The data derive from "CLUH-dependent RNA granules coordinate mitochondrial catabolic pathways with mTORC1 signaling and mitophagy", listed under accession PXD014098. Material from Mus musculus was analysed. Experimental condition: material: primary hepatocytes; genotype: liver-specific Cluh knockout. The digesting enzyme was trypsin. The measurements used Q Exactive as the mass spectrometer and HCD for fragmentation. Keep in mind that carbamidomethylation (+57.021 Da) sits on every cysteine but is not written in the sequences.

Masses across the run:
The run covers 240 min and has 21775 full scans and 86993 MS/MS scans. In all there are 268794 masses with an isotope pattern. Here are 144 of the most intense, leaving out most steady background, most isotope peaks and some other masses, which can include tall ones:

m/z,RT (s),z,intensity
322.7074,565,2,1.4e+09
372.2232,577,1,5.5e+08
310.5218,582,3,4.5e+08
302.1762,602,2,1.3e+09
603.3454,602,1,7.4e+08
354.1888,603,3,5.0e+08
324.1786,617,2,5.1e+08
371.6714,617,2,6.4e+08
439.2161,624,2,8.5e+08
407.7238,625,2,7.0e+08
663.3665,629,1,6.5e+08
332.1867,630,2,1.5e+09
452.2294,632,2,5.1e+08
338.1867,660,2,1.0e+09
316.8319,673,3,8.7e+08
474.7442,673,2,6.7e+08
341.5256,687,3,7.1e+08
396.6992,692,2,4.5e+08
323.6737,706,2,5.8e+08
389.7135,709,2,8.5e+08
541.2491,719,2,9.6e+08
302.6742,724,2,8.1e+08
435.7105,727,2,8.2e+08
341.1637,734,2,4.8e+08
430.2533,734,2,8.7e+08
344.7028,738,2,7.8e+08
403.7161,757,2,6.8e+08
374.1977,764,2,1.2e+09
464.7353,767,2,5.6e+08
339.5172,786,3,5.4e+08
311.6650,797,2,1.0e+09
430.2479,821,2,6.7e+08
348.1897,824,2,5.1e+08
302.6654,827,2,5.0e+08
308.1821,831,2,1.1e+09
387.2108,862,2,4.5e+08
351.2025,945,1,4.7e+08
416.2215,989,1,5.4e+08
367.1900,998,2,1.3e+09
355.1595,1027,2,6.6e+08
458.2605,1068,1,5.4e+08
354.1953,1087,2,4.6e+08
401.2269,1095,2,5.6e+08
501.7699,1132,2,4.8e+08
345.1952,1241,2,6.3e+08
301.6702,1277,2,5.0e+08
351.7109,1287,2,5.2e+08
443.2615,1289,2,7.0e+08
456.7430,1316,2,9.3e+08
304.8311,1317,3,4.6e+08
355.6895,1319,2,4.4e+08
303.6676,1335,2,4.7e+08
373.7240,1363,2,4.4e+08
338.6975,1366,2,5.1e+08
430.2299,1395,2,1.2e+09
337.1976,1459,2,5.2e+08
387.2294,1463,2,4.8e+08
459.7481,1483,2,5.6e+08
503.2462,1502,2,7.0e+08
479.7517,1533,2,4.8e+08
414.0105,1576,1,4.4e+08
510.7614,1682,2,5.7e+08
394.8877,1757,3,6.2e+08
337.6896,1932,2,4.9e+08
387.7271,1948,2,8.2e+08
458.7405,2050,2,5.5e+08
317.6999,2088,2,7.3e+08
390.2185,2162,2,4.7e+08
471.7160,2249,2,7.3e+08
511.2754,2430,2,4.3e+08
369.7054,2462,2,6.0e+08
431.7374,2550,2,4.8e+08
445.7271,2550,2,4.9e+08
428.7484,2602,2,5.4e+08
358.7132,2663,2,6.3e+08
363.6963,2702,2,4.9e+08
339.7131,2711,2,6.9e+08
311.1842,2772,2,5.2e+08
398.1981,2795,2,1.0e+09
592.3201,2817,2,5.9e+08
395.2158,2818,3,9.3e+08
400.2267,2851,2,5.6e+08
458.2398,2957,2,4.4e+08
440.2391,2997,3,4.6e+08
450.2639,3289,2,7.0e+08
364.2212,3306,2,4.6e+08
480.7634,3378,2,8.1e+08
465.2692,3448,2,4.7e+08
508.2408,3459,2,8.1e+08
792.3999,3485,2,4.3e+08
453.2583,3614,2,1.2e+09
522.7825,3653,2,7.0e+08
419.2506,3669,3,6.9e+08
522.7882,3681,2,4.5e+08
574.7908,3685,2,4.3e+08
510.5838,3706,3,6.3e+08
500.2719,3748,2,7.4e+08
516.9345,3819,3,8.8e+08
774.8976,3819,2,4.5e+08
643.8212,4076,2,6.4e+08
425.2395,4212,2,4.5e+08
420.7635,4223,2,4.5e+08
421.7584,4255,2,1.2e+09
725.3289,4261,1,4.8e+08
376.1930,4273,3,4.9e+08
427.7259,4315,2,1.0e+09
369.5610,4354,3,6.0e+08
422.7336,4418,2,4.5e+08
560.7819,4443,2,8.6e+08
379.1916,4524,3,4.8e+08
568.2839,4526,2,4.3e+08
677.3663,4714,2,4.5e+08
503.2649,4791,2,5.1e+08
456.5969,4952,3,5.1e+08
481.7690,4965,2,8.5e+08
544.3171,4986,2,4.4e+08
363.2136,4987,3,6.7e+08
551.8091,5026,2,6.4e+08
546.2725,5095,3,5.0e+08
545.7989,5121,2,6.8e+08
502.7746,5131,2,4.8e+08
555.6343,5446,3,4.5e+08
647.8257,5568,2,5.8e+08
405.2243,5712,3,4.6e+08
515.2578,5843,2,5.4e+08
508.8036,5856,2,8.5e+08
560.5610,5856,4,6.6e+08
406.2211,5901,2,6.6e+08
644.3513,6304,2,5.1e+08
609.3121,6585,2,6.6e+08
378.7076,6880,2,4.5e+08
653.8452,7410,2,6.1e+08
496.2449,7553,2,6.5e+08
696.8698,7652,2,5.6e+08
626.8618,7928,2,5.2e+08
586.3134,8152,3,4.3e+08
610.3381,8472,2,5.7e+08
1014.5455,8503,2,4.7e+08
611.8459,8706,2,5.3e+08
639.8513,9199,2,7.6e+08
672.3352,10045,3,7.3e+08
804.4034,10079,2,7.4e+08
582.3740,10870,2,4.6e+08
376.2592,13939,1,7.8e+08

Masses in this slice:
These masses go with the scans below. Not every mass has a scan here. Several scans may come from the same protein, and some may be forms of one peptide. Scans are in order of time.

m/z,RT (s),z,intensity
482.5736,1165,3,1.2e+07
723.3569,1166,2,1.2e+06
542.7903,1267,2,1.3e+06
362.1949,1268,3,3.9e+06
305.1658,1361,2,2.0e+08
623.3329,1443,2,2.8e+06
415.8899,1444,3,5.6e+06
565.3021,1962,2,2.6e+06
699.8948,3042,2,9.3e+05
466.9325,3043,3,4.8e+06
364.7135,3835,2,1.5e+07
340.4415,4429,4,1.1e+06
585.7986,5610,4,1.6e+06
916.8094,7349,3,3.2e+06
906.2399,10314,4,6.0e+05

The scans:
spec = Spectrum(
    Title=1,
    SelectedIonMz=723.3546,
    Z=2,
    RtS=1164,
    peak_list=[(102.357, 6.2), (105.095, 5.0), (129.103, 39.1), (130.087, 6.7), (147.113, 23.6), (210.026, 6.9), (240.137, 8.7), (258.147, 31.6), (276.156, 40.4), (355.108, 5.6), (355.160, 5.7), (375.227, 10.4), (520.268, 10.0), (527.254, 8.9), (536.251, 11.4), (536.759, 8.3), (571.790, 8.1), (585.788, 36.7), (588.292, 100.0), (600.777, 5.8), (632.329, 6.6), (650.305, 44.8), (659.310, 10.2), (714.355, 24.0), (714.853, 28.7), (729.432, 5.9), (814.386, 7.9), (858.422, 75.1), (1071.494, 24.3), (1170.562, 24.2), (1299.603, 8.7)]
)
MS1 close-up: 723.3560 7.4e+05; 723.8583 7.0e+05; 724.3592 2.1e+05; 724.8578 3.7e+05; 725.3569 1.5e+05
Rank 1: MGRKDPEQEVEK (prob. 0.90)
Identified fragments: 129.103 (y1-H2O) | 130.087 (y1-NH3) | 147.113 (y1) | 258.147 (y2-H2O) | 276.156 (y2) | 355.160 (int. PEQ) | 375.227 (y3) | 536.251 (b9^2) | 585.788 (b10^2) | 588.292 (b5) | 632.329 (y5) | 650.305 (b11^2) | 714.355 (precursor-H2O^2) | 714.853 (precursor-NH3^2) | 814.386 (b7) | 858.422 (y7) | 1071.494 (b9) | 1170.562 (b10) | 1299.603 (b11)

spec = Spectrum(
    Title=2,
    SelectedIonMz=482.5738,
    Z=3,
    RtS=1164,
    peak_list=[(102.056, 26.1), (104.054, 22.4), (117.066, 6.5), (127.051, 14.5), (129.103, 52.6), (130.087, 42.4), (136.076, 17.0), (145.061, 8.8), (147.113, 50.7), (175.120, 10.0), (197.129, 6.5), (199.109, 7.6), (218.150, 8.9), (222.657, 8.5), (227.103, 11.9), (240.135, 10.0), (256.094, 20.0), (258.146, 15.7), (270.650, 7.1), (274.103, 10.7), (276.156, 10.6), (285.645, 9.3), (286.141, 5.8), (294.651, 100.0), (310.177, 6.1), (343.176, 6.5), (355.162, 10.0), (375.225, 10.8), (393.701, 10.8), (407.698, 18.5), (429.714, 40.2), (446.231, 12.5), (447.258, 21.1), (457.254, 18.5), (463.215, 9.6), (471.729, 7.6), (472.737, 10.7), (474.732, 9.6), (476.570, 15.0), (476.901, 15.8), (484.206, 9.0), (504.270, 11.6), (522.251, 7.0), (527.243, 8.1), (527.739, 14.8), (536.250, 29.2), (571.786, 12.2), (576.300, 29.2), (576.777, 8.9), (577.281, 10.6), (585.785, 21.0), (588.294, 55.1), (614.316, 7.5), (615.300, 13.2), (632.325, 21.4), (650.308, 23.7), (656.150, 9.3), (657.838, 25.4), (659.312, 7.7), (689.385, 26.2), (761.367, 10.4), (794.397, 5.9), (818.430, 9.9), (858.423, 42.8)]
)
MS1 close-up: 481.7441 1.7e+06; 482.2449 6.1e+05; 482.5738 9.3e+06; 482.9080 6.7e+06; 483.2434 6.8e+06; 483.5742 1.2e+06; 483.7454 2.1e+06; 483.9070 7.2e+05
Same neutral mass as scan 1, at another charge and at about the same time. The peaks in common include that scan's b9^2, b10^2, b11^2, y1, y2, y3, y5 and y7.
Rank 1: MGRKDPEQEVEK (prob. 0.99)
Identified fragments: 102.056 (imm. E) | 104.054 (imm. M) | 129.103 (y1-H2O) | 130.087 (y1-NH3) | 147.113 (y1) | 199.109 (int. PE-CO) | 227.103 (int. PE) | 258.146 (y2-H2O) | 276.156 (y2) | 285.645 (b5-H2O^2) | 286.141 (b5-NH3^2) | 294.651 (b5^2) | 343.176 (b6^2) | 355.162 (int. PEQ) | 375.225 (y3) | 407.698 (b7^2) | 429.714 (y7^2) | 457.254 (int. GRKD) | 463.215 (b8-NH3^2) | 471.729 (b8^2) | 476.570 (precursor-H2O^3) | 476.901 (precursor-NH3^3) | 484.206 (int. PEQE) | 504.270 (y4) | 527.243 (b9-H2O^2) | 527.739 (b9-NH3^2) | 536.250 (b9^2) | 576.777 (b10-H2O^2) | 577.281 (b10-H2O^2 iso1) | 585.785 (b10^2) | 588.294 (b5) | 614.316 (y5-H2O) | 615.300 (y5-NH3) | 632.325 (y5) | 650.308 (b11^2) | 657.838 (y11^2) | 761.367 (y6) | 858.423 (y7)

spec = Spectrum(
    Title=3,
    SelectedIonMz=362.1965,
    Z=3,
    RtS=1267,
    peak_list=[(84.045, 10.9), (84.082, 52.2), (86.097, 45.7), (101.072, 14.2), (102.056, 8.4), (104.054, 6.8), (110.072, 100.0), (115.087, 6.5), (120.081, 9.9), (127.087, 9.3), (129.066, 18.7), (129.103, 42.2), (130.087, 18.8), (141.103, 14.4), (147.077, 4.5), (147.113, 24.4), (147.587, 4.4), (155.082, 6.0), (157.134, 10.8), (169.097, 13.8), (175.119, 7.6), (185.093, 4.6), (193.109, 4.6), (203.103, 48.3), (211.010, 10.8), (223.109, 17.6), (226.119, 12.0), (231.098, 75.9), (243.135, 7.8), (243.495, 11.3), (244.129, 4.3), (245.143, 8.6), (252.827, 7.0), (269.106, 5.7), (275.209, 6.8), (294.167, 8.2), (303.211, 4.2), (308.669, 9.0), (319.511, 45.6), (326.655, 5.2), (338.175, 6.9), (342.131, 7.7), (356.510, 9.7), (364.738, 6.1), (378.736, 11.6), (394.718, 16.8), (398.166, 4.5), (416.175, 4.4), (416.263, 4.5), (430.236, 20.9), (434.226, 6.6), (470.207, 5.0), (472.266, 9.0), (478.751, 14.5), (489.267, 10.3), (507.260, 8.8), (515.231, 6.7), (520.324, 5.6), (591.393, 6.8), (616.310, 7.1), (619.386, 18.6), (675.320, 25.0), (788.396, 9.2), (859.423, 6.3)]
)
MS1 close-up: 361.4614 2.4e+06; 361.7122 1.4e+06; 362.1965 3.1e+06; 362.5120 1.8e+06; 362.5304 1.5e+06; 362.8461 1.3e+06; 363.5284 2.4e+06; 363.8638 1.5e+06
Rank 1: AGPALGEGERK (prob. 0.99)
Identified fragments: 84.045 (imm. E-H2O) | 84.082 (imm. K-NH3) | 86.097 (imm. L/I) | 101.072 (a2) | 102.056 (imm. E) | 129.066 (b2) | 129.103 (y1-H2O) | 130.087 (y1-NH3) | 147.113 (y1) | 226.119 (b3) | 245.143 (y4^2) | 303.211 (y2) | 319.511 (y9^3) | 338.175 (y6^2) | 394.718 (y7^2) | 430.236 (y8^2)

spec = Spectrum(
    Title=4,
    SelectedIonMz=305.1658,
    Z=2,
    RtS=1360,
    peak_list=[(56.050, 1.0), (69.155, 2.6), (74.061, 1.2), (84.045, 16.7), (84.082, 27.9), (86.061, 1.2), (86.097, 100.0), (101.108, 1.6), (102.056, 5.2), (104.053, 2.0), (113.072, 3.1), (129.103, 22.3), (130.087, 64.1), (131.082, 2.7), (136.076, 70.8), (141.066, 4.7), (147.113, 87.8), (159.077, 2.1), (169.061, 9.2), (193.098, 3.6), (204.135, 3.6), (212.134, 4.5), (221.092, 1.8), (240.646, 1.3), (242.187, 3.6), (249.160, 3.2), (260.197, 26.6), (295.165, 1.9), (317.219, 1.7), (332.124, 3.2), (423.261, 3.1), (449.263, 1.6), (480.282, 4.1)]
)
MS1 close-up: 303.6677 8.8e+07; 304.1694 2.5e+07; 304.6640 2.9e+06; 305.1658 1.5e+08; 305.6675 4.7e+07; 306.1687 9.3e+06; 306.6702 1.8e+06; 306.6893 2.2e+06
Rank 1: unknown

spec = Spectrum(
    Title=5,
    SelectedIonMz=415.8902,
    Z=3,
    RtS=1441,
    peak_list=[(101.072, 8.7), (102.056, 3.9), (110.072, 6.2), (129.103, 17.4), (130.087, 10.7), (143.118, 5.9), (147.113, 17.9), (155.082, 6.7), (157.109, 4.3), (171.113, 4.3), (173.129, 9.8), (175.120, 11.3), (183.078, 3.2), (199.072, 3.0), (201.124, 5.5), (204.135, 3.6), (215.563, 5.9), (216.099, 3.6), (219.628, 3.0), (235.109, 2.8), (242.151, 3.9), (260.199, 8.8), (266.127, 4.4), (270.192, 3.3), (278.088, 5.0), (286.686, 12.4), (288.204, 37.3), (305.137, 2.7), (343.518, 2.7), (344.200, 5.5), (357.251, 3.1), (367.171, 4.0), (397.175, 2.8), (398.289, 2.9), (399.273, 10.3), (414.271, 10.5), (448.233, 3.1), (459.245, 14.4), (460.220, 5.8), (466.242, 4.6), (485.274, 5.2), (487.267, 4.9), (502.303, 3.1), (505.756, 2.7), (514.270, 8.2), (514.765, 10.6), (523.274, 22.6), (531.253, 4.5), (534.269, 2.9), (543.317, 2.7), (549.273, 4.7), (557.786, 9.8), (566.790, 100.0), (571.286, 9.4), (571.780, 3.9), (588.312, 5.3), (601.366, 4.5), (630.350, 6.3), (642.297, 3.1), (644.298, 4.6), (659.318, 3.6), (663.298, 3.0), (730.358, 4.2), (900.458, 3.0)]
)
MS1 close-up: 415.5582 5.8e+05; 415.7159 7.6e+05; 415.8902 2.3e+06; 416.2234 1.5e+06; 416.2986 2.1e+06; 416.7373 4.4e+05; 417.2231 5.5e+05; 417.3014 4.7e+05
Rank 1: LSQTEDRQLR (prob. 0.99)
Identified fragments: 101.072 (imm. Q) | 102.056 (imm. E) | 157.109 (y1-H2O) | 173.129 (a2) | 175.120 (y1) | 201.124 (b2) | 216.099 (int. SQ) | 242.151 (int. QL) | 270.192 (y2-H2O) | 286.686 (y4^2) | 288.204 (y2) | 344.200 (y5^2) | 459.245 (y7^2) | 514.270 (y8-H2O^2) | 514.765 (y8-NH3^2) | 523.274 (y8^2) | 557.786 (y9-H2O^2) | 566.790 (y9^2) | 900.458 (y7-NH3)

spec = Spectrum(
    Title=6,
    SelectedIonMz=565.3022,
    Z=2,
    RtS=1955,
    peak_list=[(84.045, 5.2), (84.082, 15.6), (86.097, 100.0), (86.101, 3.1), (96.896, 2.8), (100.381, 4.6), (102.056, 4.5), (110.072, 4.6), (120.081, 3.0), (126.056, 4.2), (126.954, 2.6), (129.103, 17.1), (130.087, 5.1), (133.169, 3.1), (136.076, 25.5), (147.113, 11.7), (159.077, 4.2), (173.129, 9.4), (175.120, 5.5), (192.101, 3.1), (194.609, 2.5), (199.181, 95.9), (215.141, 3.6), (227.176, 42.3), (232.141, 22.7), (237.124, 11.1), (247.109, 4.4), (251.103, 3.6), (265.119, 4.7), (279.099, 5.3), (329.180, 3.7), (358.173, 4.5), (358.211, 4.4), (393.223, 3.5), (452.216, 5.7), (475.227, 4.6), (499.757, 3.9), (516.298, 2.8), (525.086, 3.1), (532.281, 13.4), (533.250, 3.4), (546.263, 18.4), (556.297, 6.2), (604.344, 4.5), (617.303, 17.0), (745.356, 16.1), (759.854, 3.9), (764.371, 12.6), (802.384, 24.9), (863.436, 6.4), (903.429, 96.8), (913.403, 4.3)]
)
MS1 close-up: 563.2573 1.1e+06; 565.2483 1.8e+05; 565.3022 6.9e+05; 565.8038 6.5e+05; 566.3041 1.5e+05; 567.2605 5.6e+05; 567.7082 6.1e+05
Rank 1: IITGGAAAQDGR (prob. 0.99)
Identified fragments: 84.045 (imm. Q-NH3) | 86.097 (imm. L/I) | 159.077 (int. TG) | 175.120 (y1) | 199.181 (a2) | 215.141 (int. IT) | 227.176 (b2) | 232.141 (y2) | 329.180 (int. ITGG) | 452.216 (y10^2) | 475.227 (y4) | 499.757 (y11-H2O^2) | 546.263 (y5) | 556.297 (precursor-H2O^2) | 617.303 (y6) | 745.356 (y8) | 802.384 (y9) | 903.429 (y10)

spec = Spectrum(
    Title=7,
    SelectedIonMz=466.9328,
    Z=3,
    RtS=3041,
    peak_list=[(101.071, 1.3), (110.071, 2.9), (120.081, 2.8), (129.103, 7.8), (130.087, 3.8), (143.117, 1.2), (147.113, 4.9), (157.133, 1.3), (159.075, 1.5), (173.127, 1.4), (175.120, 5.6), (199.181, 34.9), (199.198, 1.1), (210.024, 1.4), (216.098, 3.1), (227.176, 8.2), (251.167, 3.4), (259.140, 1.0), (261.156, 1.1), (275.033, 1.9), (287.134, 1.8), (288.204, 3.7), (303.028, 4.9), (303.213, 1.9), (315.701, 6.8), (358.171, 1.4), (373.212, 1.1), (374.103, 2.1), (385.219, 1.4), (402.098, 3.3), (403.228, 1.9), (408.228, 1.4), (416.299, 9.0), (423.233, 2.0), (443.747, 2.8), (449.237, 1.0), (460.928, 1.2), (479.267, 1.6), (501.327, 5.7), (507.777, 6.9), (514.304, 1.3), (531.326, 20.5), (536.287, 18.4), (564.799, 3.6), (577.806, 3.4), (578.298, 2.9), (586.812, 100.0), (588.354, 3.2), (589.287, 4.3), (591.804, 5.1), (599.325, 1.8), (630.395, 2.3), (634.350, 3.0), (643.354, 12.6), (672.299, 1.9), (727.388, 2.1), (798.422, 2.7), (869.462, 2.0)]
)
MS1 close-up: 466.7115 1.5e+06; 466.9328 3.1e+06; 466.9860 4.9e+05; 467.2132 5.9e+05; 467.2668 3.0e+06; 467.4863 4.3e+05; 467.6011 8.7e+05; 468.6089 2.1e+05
Relative to scan 6, the neutral mass is about 269.19 Da heavier. Recurring here: that scan's b2 and y1. Shifted by that mass, divided by the ion's charge: scan 6's y2 to 501.327 (y4 here), y10^2 to 586.812 (y12^2 here).
Rank 1: IITGGAAAQDGRLR (prob. 0.99)
Identified fragments: 101.071 (imm. Q) | 159.075 (int. TG) | 175.120 (y1) | 199.181 (a2) | 216.098 (int. TGG) | 227.176 (b2) | 251.167 (y4^2) | 287.134 (int. TGGA) | 288.204 (y2) | 408.228 (y7^2) | 443.747 (y8^2) | 460.928 (precursor-H2O^3) | 479.267 (y9^2) | 501.327 (y4) | 507.777 (y10^2) | 536.287 (y11^2) | 577.806 (y12-H2O^2) | 578.298 (y12-NH3^2) | 586.812 (y12^2) | 599.325 (y5-NH3) | 634.350 (y13-H2O^2) | 643.354 (y13^2) | 727.388 (y6-NH3) | 798.422 (y7-NH3) | 869.462 (y8-NH3)

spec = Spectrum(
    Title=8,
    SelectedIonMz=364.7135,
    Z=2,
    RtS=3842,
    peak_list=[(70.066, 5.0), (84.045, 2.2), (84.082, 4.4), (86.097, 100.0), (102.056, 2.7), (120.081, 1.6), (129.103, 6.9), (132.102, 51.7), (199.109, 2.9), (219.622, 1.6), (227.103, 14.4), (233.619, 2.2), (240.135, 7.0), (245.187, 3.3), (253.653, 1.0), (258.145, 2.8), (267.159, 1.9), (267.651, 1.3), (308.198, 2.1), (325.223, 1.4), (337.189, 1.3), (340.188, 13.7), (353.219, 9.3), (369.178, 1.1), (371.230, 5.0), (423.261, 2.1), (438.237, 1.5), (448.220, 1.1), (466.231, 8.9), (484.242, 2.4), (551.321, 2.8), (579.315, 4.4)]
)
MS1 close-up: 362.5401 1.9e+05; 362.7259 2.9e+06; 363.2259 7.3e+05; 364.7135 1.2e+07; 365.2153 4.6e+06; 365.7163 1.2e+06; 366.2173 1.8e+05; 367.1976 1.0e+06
Rank 1: unknown

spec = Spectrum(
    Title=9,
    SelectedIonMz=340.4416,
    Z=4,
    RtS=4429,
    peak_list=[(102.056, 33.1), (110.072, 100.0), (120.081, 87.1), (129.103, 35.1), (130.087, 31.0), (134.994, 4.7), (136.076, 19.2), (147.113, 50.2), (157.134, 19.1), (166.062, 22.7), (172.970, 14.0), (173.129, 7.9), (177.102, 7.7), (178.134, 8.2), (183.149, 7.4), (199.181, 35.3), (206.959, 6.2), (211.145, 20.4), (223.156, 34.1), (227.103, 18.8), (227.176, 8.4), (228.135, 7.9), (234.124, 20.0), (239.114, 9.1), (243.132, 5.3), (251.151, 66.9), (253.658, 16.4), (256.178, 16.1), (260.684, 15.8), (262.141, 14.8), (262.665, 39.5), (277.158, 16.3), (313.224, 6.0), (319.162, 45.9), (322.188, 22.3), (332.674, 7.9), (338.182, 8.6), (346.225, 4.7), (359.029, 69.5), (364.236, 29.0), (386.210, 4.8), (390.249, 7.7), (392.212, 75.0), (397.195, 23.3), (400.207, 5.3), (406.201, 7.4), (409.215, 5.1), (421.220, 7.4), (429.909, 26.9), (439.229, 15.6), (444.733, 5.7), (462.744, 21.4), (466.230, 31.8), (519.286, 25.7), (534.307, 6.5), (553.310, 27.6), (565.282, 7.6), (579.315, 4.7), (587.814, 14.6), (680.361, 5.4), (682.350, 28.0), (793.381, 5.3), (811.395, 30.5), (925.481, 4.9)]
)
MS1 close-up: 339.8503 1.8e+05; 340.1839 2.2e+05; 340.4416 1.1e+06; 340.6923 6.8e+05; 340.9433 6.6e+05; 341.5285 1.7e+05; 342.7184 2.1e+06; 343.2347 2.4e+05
Rank 1: ALHLLEEYRSK (prob. 0.99)
Identified fragments: 102.056 (imm. E) | 110.072 (imm. H) | 129.103 (y1-H2O) | 130.087 (y1-NH3) | 136.076 (imm. Y) | 147.113 (y1) | 157.134 (a2) | 199.181 (int. LL-CO) | 223.156 (int. LH-CO) | 227.176 (int. LL) | 243.132 (int. LE) | 251.151 (int. LH) | 277.158 (y4^2) | 322.188 (b3) | 332.674 (y5-H2O^2) | 364.236 (int. LHL) | 390.249 (y3) | 392.212 (y9^3) | 397.195 (y6-H2O^2) | 406.201 (y6^2) | 429.909 (y10^3) | 462.744 (y7^2) | 519.286 (y8^2) | 553.310 (y4) | 587.814 (y9^2) | 682.350 (y5) | 793.381 (y6-H2O) | 811.395 (y6)
Apparently also in the isolation window: SLHTLFGDK/3 at m/z 339.85, with 262.141 (y2) | 319.162 (y3) | 338.182 (b3) | 439.229 (b4) | 466.230 (y4) | 579.315 (y5) | 680.361 (y6)

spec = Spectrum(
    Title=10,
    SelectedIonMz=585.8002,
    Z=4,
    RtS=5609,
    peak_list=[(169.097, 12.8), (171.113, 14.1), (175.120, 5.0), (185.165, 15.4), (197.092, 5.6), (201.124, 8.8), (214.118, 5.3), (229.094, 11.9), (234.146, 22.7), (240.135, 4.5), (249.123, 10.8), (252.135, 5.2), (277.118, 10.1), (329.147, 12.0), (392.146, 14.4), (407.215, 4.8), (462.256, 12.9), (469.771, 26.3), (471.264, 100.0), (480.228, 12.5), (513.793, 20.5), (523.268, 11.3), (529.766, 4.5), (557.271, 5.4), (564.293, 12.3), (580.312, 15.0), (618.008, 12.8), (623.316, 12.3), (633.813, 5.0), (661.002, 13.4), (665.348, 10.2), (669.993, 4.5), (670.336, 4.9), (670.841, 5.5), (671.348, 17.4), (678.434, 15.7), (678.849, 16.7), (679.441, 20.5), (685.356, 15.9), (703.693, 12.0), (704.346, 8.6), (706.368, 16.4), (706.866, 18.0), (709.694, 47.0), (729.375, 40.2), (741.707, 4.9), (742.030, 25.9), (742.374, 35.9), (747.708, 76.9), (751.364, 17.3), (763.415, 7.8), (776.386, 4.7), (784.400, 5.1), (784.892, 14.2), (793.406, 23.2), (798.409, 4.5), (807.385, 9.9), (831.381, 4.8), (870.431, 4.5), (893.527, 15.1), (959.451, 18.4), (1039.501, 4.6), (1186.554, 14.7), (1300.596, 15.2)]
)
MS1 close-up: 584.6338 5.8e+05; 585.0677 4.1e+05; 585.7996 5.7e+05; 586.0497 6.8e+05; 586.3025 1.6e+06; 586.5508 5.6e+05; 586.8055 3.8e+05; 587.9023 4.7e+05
Rank 1: VNDCILRVNEADVRDVTHSK (prob. 0.90)
Identified fragments: 197.092 (b2-NH3) | 214.118 (b2) | 234.146 (y2) | 329.147 (b3) | 462.256 (y8-H2O^2) | 471.264 (y8^2) | 564.293 (y10^2) | 580.312 (y15^3) | 618.008 (y16^3) | 633.813 (b11-H2O^2) | 671.348 (y17^3) | 709.694 (y18^3) | 747.708 (y19^3)

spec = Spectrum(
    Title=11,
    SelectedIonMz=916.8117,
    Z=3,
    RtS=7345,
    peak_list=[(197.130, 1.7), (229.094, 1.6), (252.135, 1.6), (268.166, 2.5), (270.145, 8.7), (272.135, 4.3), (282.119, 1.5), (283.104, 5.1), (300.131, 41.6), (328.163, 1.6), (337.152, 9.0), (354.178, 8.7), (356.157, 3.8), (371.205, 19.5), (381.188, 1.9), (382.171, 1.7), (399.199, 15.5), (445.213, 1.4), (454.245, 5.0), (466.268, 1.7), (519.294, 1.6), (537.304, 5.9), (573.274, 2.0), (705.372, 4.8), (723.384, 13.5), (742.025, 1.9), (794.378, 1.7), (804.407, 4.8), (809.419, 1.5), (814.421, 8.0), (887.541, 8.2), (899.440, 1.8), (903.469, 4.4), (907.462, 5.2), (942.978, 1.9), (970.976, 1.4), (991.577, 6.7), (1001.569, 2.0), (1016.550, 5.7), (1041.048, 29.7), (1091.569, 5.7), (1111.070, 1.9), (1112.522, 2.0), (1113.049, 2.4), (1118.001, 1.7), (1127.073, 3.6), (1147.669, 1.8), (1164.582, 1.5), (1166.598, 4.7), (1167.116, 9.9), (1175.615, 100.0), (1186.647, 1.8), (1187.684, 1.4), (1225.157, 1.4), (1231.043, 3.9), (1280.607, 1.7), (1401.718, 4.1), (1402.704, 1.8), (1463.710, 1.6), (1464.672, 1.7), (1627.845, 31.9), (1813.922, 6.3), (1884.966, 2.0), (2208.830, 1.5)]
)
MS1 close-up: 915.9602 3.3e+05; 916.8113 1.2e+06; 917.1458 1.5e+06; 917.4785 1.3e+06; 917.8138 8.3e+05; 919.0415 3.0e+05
Rank 1: unassigned

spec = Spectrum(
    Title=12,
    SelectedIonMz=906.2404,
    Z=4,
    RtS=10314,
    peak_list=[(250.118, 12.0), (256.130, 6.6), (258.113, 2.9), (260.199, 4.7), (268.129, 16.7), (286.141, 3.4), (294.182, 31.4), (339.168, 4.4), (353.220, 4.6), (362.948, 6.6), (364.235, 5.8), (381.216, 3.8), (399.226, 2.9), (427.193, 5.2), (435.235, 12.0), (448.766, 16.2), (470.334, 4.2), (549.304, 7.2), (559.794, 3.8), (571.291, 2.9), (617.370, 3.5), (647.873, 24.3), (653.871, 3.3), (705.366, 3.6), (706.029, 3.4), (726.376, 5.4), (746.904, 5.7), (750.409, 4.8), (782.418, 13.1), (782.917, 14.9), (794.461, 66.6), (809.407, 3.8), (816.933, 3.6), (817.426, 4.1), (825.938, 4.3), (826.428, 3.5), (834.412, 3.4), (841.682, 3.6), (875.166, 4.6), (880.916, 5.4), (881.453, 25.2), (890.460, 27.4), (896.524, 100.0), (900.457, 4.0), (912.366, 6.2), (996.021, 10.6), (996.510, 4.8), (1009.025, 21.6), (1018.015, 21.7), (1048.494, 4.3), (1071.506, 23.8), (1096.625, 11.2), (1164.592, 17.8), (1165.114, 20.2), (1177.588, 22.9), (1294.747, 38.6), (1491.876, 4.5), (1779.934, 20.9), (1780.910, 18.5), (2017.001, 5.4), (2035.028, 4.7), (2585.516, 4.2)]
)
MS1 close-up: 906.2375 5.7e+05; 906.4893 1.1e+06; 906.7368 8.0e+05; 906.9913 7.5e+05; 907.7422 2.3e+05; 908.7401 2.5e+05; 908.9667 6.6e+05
Rank 1: LIHTLDDRTQLWASEPGTPPVPTSLPSQNPILK (prob. 0.90)
Identified fragments: 256.130 (int. PGT) | 260.199 (y2) | 268.129 (int. PTS-H2O) | 286.141 (int. PTS) | 294.182 (int. PPV) | 364.235 (b3) | 399.226 (int. PTSL) | 427.193 (int. PSQN) | 448.766 (y8^2) | 470.334 (y4) | 549.304 (int. PGTPPV) | 647.873 (y12^2) | 653.871 (b11^2) | 746.904 (b12^2) | 782.418 (b13^2) | 782.917 (b13^2 iso1) | 794.461 (y15^2) | 816.933 (b14-H2O^2) | 817.426 (b14-NH3^2) | 825.938 (b14^2) | 881.453 (b15-H2O^2) | 890.460 (b15^2) | 896.524 (y8) | 1009.025 (b18-H2O^2) | 1018.015 (b18^2) | 1096.625 (y10) | 1164.592 (b21^2) | 1294.747 (y12) | 1779.934 (b15) | 2017.001 (b18-H2O) | 2035.028 (b18)

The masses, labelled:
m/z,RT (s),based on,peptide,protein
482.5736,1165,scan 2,MGRKDPEQEVEK,Srrt
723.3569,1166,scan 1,MGRKDPEQEVEK,Srrt
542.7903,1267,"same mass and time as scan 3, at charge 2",AGPALGEGERK,Srrt
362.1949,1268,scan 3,AGPALGEGERK,Srrt
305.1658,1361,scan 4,unknown,-
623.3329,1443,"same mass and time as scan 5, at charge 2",LSQTEDRQLR,Dlg1
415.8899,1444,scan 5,LSQTEDRQLR,Dlg1
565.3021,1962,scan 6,IITGGAAAQDGR,Dlg1
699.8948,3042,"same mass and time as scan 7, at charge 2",IITGGAAAQDGRLR,Dlg1
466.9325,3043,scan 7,IITGGAAAQDGRLR,Dlg1
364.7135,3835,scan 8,unknown,-
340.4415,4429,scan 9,ALHLLEEYRSK,Dlg1
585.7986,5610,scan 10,VNDCILRVNEADVRDVTHSK,Dlg1
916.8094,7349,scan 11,unknown,-
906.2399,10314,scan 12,LIHTLDDRTQLWASEPGTPPVPTSLPSQNPILK,Srrt

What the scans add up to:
- Scans 1, 2, 3 and 12: 3 peptides of Serrate RNA effector molecule homolog (Srrt, Q99MR6). These scans cover residues 291-301, 526-558 and 687-698 of its 875 residues.
- Scans 5, 6, 7, 9 and 10: 5 peptides of Disks large homolog 1 (Dlg1, Q811D0). These scans cover residues 11-31 and 258-291 of its 905 residues.